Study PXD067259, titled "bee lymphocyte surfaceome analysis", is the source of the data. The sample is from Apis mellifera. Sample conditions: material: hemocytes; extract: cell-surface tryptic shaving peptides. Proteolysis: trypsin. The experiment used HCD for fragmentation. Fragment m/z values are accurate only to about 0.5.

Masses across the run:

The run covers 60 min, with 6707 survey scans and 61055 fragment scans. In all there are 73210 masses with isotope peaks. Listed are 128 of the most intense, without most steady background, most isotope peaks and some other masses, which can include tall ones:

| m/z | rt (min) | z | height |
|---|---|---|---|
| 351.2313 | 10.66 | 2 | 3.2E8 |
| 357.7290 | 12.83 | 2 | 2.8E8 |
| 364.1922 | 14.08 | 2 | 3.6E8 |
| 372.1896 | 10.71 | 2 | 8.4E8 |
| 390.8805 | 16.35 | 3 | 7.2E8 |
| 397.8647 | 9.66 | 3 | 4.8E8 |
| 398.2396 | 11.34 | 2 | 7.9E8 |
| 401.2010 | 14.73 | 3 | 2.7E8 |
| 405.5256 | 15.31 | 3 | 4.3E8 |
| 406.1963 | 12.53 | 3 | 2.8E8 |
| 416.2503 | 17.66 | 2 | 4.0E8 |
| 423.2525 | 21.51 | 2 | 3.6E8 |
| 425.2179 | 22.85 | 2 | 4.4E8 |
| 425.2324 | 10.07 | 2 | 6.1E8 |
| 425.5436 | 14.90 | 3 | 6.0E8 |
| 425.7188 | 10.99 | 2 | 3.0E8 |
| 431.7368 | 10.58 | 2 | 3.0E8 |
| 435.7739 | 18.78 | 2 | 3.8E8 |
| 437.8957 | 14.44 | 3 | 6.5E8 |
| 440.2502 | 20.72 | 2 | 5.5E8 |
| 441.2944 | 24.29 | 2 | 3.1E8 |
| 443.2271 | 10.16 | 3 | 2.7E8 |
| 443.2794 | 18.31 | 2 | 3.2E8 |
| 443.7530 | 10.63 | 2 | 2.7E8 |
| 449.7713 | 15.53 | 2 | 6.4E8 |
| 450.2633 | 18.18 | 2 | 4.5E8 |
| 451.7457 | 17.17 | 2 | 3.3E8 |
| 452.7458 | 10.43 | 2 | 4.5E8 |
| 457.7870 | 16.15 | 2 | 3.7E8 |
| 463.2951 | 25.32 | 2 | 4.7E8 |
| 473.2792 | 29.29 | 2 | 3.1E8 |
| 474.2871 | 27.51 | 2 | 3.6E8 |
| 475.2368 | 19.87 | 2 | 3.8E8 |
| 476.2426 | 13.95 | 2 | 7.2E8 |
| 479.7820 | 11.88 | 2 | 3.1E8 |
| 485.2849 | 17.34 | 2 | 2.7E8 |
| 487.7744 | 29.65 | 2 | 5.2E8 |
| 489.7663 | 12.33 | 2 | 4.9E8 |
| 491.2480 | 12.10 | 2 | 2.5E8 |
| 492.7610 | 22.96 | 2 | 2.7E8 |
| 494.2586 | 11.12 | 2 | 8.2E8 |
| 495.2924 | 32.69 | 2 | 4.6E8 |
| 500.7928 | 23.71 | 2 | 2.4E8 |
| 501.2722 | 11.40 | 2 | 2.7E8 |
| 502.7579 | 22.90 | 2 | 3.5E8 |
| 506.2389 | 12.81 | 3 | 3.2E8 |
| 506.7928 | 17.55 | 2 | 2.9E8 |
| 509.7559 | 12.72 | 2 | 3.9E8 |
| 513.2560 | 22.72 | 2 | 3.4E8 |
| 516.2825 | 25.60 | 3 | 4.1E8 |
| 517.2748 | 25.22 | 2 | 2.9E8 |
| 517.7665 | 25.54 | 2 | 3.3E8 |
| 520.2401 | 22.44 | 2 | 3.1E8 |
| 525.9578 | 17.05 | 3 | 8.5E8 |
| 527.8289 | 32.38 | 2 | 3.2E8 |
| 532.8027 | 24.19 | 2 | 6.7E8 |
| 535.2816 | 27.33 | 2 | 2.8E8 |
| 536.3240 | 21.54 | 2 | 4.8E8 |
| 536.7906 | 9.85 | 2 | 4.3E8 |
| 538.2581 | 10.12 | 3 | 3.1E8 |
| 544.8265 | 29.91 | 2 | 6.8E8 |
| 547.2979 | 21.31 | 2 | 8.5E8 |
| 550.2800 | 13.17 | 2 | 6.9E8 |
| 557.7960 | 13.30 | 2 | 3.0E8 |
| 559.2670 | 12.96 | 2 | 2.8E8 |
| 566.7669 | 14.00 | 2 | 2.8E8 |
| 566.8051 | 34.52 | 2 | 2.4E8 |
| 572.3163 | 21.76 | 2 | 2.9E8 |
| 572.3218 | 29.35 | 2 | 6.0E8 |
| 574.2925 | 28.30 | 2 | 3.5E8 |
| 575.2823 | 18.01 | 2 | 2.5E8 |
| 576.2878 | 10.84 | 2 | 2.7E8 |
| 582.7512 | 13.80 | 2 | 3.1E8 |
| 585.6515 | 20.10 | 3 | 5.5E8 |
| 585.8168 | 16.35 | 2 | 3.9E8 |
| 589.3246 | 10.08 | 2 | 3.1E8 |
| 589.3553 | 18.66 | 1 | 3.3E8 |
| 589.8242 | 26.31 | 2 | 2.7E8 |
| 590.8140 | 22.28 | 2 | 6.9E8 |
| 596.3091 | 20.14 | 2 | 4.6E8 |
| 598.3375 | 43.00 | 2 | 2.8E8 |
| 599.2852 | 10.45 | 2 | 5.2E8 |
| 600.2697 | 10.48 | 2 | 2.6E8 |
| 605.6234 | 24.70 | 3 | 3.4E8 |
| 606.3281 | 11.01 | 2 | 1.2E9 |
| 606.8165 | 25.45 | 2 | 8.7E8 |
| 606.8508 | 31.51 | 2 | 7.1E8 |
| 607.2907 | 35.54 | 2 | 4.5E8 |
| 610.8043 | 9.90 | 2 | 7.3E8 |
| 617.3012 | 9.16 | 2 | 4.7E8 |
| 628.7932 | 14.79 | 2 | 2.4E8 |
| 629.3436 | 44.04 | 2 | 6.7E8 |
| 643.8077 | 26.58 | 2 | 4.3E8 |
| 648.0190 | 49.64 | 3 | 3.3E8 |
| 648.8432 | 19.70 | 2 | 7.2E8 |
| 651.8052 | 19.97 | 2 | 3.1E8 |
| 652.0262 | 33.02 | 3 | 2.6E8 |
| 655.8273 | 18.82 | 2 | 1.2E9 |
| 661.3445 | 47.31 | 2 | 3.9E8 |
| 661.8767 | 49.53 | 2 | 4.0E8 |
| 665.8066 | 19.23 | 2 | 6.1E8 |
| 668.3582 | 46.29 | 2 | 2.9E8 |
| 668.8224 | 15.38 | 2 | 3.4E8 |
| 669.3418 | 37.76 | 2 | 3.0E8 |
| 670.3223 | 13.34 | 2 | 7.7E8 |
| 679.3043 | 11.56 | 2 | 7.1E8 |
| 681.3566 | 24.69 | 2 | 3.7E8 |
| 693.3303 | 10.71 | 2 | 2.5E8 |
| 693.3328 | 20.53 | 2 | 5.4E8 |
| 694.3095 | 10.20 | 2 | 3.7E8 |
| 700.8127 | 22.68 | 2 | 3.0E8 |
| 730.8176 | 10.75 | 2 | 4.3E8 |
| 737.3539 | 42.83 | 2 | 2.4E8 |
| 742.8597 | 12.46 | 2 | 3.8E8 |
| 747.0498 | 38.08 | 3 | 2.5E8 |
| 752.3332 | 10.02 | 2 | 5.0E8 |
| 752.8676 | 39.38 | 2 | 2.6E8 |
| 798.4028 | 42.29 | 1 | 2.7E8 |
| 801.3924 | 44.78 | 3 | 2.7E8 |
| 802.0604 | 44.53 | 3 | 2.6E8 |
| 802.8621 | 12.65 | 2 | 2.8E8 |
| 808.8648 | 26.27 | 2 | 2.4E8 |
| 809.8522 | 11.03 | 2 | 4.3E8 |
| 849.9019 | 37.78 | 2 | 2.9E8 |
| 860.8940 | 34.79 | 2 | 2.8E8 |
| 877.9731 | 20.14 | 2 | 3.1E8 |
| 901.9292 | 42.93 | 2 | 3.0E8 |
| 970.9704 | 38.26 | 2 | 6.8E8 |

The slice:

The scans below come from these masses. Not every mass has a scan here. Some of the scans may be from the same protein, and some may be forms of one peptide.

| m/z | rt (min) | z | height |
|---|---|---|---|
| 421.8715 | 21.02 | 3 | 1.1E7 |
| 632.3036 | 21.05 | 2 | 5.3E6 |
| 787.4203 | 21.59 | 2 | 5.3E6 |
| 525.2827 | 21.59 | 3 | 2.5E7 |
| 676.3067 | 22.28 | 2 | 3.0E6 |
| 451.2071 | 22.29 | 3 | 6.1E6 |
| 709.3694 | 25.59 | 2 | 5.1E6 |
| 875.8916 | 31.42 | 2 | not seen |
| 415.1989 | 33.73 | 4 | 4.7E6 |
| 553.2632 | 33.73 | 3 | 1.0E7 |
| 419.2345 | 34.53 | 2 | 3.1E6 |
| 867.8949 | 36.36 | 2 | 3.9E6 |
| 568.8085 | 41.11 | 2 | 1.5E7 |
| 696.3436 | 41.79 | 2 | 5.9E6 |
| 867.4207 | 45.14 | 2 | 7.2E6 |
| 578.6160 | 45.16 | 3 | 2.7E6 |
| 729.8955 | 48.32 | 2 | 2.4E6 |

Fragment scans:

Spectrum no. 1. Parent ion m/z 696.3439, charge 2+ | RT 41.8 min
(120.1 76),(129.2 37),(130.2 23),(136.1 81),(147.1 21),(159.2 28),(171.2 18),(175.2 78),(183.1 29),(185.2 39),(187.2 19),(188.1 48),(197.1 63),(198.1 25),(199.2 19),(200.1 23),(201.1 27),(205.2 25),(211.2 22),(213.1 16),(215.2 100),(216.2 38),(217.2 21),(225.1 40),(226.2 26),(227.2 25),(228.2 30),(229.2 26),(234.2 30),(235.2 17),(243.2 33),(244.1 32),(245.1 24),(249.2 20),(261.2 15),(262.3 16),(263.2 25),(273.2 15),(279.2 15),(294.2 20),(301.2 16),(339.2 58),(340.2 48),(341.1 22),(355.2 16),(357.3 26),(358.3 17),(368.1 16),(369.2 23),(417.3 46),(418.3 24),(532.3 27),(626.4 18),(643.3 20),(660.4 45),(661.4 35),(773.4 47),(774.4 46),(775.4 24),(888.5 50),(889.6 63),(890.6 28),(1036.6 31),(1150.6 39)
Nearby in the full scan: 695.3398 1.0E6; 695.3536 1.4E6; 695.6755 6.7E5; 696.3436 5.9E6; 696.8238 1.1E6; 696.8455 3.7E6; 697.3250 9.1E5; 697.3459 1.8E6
Peak identities: y1 175.2; y3 417.3; y4 532.3; y5 660.4; y6 773.4; y7 888.5; b2 243.2; b3 357.3; y5-NH3 643.3; b2-H2O 225.1; b3-H2O 339.2; a2 215.2; immonium F 120.1
Rank 1: ELNFDIQDLER (near certain)
From: Phenoloxidase subunit A3 (406155, A0A8U1BYZ9)

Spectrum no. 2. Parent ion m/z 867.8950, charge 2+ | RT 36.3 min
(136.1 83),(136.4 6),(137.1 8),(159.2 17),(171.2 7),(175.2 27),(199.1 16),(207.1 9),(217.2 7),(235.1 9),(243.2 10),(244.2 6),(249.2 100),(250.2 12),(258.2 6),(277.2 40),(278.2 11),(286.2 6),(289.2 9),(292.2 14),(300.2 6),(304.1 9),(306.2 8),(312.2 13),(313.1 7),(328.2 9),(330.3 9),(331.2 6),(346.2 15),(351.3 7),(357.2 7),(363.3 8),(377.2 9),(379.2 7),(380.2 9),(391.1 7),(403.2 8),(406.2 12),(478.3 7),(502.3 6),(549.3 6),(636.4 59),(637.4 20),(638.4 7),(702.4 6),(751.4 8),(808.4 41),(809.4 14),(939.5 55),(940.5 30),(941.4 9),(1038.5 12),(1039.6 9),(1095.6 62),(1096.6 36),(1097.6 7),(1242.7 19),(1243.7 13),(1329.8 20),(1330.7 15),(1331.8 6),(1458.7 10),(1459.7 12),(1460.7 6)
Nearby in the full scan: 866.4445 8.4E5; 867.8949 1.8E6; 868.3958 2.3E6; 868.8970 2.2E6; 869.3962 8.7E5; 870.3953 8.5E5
Peak identities: y1 175.2; y2 306.2; y3 377.2; y4 478.3; y5 549.3; y6 636.4; y7 751.4; y8 808.4; y9 939.5; y10 1038.5; y11 1095.6; y12 1242.7; y13 1329.8; y14 1458.7; b2 277.2; b3 406.2; y2-NH3 289.2; a2 249.2; y6 M+1 637.4; y8 M+1 809.4; y9 M+1 940.5; y10 M+1 1039.6; y11 M+1 1096.6; y12 M+1 1243.7; y13 M+1 1330.7; y14 M+1 1459.7
Rank 1: YLESFGVMGDSATAMR (near certain)
From: Phenoloxidase subunit A3 (406155, A0A8U1BYZ9)

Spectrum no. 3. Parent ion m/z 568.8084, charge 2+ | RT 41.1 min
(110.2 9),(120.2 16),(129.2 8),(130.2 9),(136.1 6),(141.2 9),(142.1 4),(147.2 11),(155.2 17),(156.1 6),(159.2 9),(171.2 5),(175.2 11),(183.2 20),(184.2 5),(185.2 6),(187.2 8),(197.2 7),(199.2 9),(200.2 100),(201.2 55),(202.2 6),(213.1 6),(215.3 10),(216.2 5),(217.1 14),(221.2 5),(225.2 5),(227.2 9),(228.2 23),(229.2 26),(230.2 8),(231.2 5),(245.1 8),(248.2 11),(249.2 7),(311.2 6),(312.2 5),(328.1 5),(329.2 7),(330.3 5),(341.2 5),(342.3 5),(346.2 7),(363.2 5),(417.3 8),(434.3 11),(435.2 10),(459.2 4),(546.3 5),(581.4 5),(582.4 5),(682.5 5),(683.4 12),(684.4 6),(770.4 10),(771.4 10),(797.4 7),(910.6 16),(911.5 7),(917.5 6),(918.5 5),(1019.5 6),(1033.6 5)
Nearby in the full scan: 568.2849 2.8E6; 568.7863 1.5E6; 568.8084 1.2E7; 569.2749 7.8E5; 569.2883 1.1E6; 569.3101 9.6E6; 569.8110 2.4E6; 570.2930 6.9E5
Peak identities: y1 147.2; y2 248.2; y3 434.3; y4 581.4; y5 682.5; b2 228.2; b3 341.2; y1-H2O 129.2; y1-NH3 130.2; y3-NH3 417.3; a2 200.2; immonium F 120.2; immonium W 159.2
Rank 1: NILNTFWTK (near certain)
From: Phenoloxidase subunit A3 (406155, A0A8U1BYZ9)

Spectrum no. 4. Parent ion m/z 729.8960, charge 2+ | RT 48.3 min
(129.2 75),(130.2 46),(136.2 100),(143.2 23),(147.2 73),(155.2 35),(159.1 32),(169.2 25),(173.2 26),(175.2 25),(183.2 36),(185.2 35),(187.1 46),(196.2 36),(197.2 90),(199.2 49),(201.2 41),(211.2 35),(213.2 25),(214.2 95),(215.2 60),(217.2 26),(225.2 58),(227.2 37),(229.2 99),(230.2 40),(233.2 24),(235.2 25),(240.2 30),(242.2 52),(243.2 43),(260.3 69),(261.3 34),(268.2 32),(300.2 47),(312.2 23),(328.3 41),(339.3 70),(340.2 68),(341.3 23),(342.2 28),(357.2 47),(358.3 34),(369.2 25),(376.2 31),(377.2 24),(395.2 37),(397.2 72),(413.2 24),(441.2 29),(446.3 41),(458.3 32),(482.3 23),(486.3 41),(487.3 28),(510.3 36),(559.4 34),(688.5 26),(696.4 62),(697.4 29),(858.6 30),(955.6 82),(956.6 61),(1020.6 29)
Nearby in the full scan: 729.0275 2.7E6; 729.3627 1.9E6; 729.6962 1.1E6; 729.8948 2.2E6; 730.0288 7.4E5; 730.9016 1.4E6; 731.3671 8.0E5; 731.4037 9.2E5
Peak identities: y1 147.2; y2 260.3; y4 446.3; y5 559.4; y6 688.5; y8 858.6; y9 955.6; b2 242.2; b3 357.2; y1-H2O 129.2; b2-NH3 225.2; b4-H2O 486.3; a2 214.2; y9 M+1 956.6
Rank 1: QLDFPGIEIADIK (near certain)
From: Phenoloxidase subunit A3 (406155, A0A8U1BYZ9)

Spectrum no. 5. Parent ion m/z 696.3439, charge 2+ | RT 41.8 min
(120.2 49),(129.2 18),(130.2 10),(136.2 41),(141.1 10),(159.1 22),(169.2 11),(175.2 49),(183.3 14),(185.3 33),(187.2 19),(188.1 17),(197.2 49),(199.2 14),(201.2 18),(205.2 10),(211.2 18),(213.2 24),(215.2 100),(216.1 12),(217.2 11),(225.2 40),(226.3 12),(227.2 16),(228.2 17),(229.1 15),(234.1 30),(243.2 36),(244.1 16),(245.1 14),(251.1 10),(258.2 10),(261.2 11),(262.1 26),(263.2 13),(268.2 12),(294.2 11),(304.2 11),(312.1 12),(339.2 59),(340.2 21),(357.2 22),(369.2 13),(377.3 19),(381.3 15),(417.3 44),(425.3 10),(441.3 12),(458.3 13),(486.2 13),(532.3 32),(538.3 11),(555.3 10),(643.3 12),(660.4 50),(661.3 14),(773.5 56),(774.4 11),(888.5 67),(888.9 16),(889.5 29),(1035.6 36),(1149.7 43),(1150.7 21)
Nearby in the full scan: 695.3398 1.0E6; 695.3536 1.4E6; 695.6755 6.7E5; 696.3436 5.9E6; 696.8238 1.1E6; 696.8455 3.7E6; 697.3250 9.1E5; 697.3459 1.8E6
The same precursor as scan 1 and at about the same time. Shared peaks include that scan's b2, b3, y1, y3, y4, y5, y6 and y7.
Peak identities: y1 175.2; y2 304.2; y3 417.3; y4 532.3; y5 660.4; y6 773.5; y7 888.5; y8 1035.6; y9 1149.7; b2 243.2; b3 357.2; b2-H2O 225.2; b3-H2O 339.2; b4-H2O 486.2; a2 215.2; immonium F 120.2; y5 M+1 661.3; y6 M+1 774.4; y9 M+1 1150.7
Rank 1: ELNFDIQDLER (near certain)
From: Phenoloxidase subunit A3 (406155, A0A8U1BYZ9)

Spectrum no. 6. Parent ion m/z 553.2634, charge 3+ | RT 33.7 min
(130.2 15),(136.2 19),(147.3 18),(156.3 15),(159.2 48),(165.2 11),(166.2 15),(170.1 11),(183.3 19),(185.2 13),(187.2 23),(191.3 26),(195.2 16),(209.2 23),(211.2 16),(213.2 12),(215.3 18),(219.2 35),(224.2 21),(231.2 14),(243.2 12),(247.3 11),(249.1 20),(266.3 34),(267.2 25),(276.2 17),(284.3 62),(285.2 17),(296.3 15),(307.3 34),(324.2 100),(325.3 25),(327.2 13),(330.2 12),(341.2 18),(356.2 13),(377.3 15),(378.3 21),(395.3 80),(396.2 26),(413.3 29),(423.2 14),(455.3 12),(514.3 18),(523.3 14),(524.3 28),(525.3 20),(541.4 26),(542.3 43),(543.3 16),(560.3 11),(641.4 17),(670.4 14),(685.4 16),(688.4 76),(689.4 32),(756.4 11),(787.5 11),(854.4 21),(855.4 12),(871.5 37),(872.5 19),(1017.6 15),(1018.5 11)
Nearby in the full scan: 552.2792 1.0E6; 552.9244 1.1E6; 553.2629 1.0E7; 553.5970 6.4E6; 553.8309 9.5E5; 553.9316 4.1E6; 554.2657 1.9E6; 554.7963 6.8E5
Peak identities: y1 147.3; y2 284.3; y3 413.3; y4 541.4; y5 688.4; y6 787.5; y8 1017.6; b2 324.2; b3 395.3; b4 542.3; b5 641.4; b7 871.5; y2-H2O 266.3; y4-H2O 523.3; y5-H2O 670.4; b3-H2O 377.3; a2 296.3; a4 514.3; b4-H2O or y4-NH3 524.3; b6 or b12++ 756.4; immonium W 159.2; b4 M+1 543.3; y5 M+1 689.4; b7 M+1 872.5; y8 M+1 1018.5
Rank 1: WHAFVDDVFQEHK (near certain)
From: Phenoloxidase subunit A3 (406155, A0A8U1BYZ9)

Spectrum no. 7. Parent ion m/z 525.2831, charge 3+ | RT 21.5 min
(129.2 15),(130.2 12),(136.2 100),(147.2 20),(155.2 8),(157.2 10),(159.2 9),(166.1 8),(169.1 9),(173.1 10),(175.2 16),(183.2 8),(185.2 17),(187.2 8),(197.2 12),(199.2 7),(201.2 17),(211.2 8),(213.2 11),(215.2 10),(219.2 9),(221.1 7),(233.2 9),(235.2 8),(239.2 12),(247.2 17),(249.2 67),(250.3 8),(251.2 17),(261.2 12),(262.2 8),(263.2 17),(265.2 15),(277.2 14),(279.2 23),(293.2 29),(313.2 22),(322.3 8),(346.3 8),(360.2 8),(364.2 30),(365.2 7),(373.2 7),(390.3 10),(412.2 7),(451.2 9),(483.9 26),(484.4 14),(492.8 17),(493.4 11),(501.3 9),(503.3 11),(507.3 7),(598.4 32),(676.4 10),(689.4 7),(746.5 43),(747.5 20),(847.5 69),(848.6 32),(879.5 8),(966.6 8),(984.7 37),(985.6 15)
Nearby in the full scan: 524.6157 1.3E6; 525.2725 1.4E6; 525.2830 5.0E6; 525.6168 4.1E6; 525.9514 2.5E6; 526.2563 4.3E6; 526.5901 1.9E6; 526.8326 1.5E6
Peak identities: y1 175.2; y3 390.3; y4 503.3; y6 689.4; y7 746.5; y8 847.5; y9 984.7; y9++ 492.8; b2 277.2; b6++ 364.2; y1-H2O 157.2; y3-NH3 373.2; a2 249.2; immonium Y 136.2; y7 M+1 747.5; y8 M+1 848.6; y9 M+1 985.6
Rank 1: IYEAIHTGSVINTR (near certain)
From: Phenoloxidase subunit A3 (406155, A0A8U1BYZ9)

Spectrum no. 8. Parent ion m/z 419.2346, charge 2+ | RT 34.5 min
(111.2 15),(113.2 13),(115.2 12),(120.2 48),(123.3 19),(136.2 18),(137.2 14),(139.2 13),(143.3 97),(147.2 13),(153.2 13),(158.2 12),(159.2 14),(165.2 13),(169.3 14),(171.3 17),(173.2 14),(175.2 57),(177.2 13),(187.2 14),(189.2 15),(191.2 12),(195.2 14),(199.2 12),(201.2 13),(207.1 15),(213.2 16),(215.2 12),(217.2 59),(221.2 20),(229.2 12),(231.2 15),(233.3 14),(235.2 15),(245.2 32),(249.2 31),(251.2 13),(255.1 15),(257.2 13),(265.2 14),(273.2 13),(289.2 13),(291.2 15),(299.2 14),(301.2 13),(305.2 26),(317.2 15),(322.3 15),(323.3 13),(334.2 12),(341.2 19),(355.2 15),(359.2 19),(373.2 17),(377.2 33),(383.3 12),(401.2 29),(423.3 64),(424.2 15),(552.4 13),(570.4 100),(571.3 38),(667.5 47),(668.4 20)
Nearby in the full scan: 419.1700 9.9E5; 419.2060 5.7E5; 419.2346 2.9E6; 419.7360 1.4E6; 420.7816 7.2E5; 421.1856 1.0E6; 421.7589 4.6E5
Peak identities: y1 175.2; y2 322.3; y3 423.3; y4 570.4; y5 667.5; b2 171.3; y2-NH3 305.2; y4-H2O 552.4; b2-H2O 153.2; a2 143.3; immonium F 120.2; y3 M+1 424.2; y4 M+1 571.3; y5 M+1 668.4
Rank 1: GLPFTFR (near certain)
From: Phenoloxidase subunit A3 (406155, A0A8U1BYZ9)

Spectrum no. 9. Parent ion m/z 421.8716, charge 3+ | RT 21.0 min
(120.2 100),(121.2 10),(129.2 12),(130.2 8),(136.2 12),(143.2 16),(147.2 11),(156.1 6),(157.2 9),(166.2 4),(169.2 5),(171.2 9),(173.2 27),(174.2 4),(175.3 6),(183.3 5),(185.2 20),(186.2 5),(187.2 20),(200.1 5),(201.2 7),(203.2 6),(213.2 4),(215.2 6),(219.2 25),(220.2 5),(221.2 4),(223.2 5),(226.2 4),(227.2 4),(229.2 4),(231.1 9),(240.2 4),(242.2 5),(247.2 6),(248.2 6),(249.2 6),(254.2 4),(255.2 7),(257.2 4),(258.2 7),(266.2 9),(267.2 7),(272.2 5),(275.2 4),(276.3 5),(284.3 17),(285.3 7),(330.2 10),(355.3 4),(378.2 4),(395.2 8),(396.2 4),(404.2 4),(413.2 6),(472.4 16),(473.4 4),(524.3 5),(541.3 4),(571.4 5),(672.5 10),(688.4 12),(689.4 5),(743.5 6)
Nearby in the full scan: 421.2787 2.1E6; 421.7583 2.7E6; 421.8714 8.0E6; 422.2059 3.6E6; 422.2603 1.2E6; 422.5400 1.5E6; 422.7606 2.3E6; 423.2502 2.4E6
Relative to scan 6, this peptide measures about 394.18 Da lighter. The peaks in common include that scan's y1, y2, y3, y4 and y5. Moved by the same mass: that scan's b5 to 247.2 (b2 here).
Peak identities: y1 147.2; y2 284.3; y3 413.2; y4 541.3; y5 688.4; b2 247.2; y1-H2O 129.2; y2-H2O 266.2; a2 219.2; immonium F 120.2; y5 M+1 689.4
Rank 1: FVDDVFQEHK (near certain)
From: Phenoloxidase subunit A3 (406155, A0A8U1BYZ9)

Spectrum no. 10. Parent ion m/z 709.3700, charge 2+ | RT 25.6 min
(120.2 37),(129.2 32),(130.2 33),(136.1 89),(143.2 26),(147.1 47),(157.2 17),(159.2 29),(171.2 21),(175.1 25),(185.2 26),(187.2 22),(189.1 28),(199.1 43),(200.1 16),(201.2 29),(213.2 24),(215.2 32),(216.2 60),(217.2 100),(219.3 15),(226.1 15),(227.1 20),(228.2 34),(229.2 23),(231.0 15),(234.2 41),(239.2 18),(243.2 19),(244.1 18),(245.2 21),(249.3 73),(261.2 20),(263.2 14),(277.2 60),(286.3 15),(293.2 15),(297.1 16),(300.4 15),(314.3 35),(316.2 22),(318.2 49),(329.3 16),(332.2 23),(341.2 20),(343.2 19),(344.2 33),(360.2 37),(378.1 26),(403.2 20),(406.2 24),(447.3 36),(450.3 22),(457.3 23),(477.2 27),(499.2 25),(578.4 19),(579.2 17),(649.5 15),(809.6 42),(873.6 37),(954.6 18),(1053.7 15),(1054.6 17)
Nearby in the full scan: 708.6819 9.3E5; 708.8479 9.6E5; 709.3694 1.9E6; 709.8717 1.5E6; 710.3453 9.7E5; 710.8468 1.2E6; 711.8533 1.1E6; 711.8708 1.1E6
Peak identities: y1 120.2; y2 234.2; b2 277.2; b3 406.2; b4 477.2; y3-H2O 329.3; b9-H2O 954.6; b10-H2O 1053.7; a2 249.3; a3 378.1; immonium Y 136.1
Rank 1: IYEAIHTGSVINT (likely)
From: Phenoloxidase subunit A3 (406155, A0A8U1BYZ9), if the peptide is right

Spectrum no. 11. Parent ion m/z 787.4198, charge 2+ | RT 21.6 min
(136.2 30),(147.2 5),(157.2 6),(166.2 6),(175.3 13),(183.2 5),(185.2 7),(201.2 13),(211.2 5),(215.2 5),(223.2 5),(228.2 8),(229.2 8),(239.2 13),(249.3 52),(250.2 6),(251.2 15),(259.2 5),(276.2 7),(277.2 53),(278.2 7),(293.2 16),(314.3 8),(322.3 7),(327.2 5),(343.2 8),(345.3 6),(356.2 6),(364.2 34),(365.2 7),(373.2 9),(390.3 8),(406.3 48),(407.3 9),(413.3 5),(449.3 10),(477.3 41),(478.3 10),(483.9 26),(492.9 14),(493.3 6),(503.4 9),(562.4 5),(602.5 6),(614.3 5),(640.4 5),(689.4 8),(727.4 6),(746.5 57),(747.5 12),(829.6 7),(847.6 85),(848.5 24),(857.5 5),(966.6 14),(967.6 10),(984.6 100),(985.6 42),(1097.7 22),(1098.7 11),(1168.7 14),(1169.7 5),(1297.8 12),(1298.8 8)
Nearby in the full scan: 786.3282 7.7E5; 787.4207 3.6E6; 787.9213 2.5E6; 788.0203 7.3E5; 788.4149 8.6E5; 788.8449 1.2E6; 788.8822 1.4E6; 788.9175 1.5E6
The same neutral mass as scan 7, in a different charge state and at about the same time. Shared peaks include that scan's y1, y3, y4, y6, y7, y8, y9 and y9++.
Peak identities: y1 175.3; y2 276.2; y3 390.3; y4 503.4; y5 602.5; y6 689.4; y7 746.5; y8 847.6; y9 984.6; y9++ 492.9; y10 1097.7; y11 1168.7; y12 1297.8; b2 277.2; b3 406.3; b4 477.3; b6 727.4; b12 1298.8; y1-H2O 157.2; y3-NH3 373.2; y8-H2O 829.6; y9-H2O 966.6; y9-H2O++ 483.9; y12-H2O++ 640.4; a2 249.3; a4 449.3; a5 562.4; a8 857.5; immonium Y 136.2; b3 M+1 407.3; b4 M+1 478.3; y7 M+1 747.5; y8 M+1 848.5; y9 M+1 985.6; y10 M+1 1098.7; y11 M+1 1169.7
Rank 1: IYEAIHTGSVINTR (near certain)
From: Phenoloxidase subunit A3 (406155, A0A8U1BYZ9)

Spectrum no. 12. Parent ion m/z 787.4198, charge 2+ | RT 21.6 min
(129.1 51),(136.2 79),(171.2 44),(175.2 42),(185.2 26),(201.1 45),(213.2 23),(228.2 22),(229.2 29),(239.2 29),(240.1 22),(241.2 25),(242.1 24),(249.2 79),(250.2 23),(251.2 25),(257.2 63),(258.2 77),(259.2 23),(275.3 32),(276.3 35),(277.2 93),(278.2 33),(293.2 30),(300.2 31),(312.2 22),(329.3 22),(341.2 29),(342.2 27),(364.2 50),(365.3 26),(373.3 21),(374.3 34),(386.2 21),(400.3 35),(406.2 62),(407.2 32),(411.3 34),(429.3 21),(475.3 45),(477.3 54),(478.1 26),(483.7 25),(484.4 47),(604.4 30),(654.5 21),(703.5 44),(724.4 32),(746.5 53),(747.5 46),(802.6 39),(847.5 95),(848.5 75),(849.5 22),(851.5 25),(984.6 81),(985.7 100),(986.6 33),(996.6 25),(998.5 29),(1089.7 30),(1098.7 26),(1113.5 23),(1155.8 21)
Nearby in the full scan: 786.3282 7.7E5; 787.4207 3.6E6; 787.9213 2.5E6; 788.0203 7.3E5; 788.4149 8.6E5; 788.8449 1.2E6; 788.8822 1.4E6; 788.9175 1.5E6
The same precursor as scan 11 and at about the same time. The peaks in common include that scan's b2, b3, b4, y1, y2, y7, y8 and y9.
Peak identities: y1 175.2; y2 276.3; y7 746.5; y8 847.5; y9 984.6; b2 277.2; b3 406.2; b4 477.3; y3-NH3 373.3; a2 249.2; immonium Y 136.2
Rank 1: IYEAIHTGSVINTR (near certain)
From: Phenoloxidase subunit A3 (406155, A0A8U1BYZ9)

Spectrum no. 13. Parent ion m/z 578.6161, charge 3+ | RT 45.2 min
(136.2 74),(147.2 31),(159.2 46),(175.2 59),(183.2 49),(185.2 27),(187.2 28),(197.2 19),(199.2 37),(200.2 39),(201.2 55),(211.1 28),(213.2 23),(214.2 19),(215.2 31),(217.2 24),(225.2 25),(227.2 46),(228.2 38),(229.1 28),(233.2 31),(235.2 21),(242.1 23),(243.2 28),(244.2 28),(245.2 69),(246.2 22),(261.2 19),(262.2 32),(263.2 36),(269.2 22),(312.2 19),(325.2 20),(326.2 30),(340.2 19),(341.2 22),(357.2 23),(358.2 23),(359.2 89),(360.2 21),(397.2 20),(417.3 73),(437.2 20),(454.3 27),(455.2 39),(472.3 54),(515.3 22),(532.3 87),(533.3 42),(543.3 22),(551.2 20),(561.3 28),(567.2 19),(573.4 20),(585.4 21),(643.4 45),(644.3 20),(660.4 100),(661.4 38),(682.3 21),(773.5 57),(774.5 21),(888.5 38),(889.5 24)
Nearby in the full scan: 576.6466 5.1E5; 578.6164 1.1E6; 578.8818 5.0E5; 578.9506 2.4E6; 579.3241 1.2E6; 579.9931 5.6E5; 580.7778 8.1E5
Against scan 1, this peptide measures about 342.15 Da heavier. Recurring here: scan 1's y1, y3, y4, y5, y6 and y7. Moved by the same mass: that scan's b2 to 585.4 (b5 here).
Peak identities: y1 175.2; y3 417.3; y4 532.3; y5 660.4; y6 773.5; y7 888.5; b4 472.3; b5 585.4; y4-NH3 515.3; b2-NH3 211.1; b3-H2O 325.2; b3-NH3 326.2; b4-H2O 454.3; b4-NH3 455.2; b6-NH3 682.3; a2 200.2; y5 M+1 661.4; y6 M+1 774.5; y7 M+1 889.5
Rank 1: QVDELNFDIQDLER (near certain)
From: Phenoloxidase subunit A3 (406155, A0A8U1BYZ9)

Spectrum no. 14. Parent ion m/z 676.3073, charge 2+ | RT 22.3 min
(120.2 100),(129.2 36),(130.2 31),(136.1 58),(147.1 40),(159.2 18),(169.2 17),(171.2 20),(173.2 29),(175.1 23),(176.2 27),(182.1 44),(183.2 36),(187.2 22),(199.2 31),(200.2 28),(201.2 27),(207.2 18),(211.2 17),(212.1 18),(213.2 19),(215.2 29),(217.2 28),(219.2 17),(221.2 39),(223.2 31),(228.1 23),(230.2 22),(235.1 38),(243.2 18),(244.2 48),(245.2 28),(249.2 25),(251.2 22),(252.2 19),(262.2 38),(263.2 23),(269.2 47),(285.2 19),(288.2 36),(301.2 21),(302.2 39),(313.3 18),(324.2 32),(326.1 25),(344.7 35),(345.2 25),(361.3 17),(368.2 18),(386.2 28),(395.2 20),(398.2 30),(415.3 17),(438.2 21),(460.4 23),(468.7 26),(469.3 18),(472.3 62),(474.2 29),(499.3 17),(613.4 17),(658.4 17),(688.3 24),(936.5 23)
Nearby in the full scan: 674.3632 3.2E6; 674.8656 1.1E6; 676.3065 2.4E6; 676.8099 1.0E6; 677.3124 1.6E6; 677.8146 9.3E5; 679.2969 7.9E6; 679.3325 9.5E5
Peak identities: y1 182.1; y2 269.2; b2 249.2; b3 386.2; b4 499.3; b5 613.4; b8 936.5; y2-H2O 251.2; b3-H2O 368.2; a2 221.2; immonium Y 136.1
Rank 1: FTHLNHADFSY (near certain)
From: Phenoloxidase subunit A3 (406155, A0A8U1BYZ9)

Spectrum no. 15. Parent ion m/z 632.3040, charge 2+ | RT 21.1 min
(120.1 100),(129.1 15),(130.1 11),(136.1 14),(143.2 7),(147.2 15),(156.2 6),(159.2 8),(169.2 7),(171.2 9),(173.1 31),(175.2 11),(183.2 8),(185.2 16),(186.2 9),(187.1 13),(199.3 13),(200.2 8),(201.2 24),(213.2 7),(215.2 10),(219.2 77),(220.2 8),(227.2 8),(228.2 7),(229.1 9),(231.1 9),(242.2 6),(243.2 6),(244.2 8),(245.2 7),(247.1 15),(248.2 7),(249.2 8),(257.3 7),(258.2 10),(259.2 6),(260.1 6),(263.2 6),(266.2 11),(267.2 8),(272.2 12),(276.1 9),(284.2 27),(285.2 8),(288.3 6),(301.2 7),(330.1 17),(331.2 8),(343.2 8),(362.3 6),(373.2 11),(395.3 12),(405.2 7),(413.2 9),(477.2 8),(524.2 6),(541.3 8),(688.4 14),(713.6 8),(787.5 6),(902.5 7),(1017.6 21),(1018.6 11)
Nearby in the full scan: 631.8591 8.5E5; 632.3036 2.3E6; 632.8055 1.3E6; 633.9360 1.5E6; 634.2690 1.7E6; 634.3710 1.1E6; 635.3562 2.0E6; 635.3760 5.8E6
The same neutral mass as scan 9, at another charge and at about the same time. Recurring here: that scan's b2, y1, y2, y3, y4 and y5.
Peak identities: y1 147.2; y2 284.2; y3 413.2; y4 541.3; y5 688.4; y6 787.5; y7 902.5; y8 1017.6; b2 247.1; b3 362.3; b4 477.2; y1-H2O 129.1; y2-H2O 266.2; y3-H2O 395.3; y4-NH3 524.2; b2-H2O 229.1; a2 219.2; y8 M+1 1018.6
Rank 1: FVDDVFQEHK (near certain)
From: Phenoloxidase subunit A3 (406155, A0A8U1BYZ9)

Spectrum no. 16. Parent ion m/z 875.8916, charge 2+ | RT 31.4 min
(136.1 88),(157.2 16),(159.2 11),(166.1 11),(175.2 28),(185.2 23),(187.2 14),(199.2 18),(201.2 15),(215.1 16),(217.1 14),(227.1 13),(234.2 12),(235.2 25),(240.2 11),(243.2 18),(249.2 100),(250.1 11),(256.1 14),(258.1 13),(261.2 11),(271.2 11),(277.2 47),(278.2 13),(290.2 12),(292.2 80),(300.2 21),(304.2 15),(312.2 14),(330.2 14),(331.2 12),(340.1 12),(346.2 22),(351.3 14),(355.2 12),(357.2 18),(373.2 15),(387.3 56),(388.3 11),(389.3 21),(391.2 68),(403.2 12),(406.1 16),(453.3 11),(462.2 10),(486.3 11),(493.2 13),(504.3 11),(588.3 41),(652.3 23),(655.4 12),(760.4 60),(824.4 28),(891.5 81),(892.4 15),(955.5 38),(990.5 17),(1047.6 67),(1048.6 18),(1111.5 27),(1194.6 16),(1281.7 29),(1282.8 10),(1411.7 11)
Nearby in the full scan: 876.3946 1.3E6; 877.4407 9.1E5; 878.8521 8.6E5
Relative to scan 2, the neutral mass is about 15.99 Da heavier. Recurring here: that scan's b2, b3 and y1. Shifted by that mass: scan 2's y6 to 652.3, y8 to 824.4, y9 to 955.5, y11 to 1111.5.
Peak identities: y1 175.2; y6 652.3; y8 824.4; y9 955.5; y11 1111.5; b2 277.2; b3 406.1; b4 493.2; y1-H2O 157.2; y2-H2O 304.2; b14-H2O 1411.7; a2 249.2
Rank 1: YLESFGVMGDSATAM[Oxidation]R (near certain)
From: Phenoloxidase subunit A3 (406155, A0A8U1BYZ9)

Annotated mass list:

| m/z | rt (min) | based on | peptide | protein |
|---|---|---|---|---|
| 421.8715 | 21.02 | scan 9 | FVDDVFQEHK | Phenoloxidase subunit A3 (A0A8U1BYZ9) |
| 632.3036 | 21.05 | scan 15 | FVDDVFQEHK | Phenoloxidase subunit A3 (A0A8U1BYZ9) |
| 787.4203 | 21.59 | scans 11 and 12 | IYEAIHTGSVINTR | Phenoloxidase subunit A3 (A0A8U1BYZ9) |
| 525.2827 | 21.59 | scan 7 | IYEAIHTGSVINTR | Phenoloxidase subunit A3 (A0A8U1BYZ9) |
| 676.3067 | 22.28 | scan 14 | FTHLNHADFSY | Phenoloxidase subunit A3 (A0A8U1BYZ9) |
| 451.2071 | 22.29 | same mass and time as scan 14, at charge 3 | FTHLNHADFSY | Phenoloxidase subunit A3 (A0A8U1BYZ9) |
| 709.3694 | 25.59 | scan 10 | IYEAIHTGSVINT (uncertain) | Phenoloxidase subunit A3 (A0A8U1BYZ9), if the peptide is right |
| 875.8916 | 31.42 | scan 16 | YLESFGVMGDSATAM[Oxidation]R | Phenoloxidase subunit A3 (A0A8U1BYZ9) |
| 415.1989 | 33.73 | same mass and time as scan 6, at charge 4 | WHAFVDDVFQEHK | Phenoloxidase subunit A3 (A0A8U1BYZ9) |
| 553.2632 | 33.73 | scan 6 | WHAFVDDVFQEHK | Phenoloxidase subunit A3 (A0A8U1BYZ9) |
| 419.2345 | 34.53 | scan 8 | GLPFTFR | Phenoloxidase subunit A3 (A0A8U1BYZ9) |
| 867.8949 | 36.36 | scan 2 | YLESFGVMGDSATAMR | Phenoloxidase subunit A3 (A0A8U1BYZ9) |
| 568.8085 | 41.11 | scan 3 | NILNTFWTK | Phenoloxidase subunit A3 (A0A8U1BYZ9) |
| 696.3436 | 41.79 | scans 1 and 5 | ELNFDIQDLER | Phenoloxidase subunit A3 (A0A8U1BYZ9) |
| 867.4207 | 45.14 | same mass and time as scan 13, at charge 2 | QVDELNFDIQDLER | Phenoloxidase subunit A3 (A0A8U1BYZ9) |
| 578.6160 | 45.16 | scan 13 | QVDELNFDIQDLER | Phenoloxidase subunit A3 (A0A8U1BYZ9) |
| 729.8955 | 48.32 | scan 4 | QLDFPGIEIADIK | Phenoloxidase subunit A3 (A0A8U1BYZ9) |

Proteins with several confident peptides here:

- Scans 1, 2, 3, 4, 5, 6, 7, 8, 9, 11, 12, 13, 14, 15 and 16: 10 peptides of Phenoloxidase subunit A3 (406155, A0A8U1BYZ9). These scans cover residues 299-312, 317-330, 382-397, 404-416, 426-438, 446-454, 475-485 and 513-519 of its 693 residues. Scan 10 may belong here too.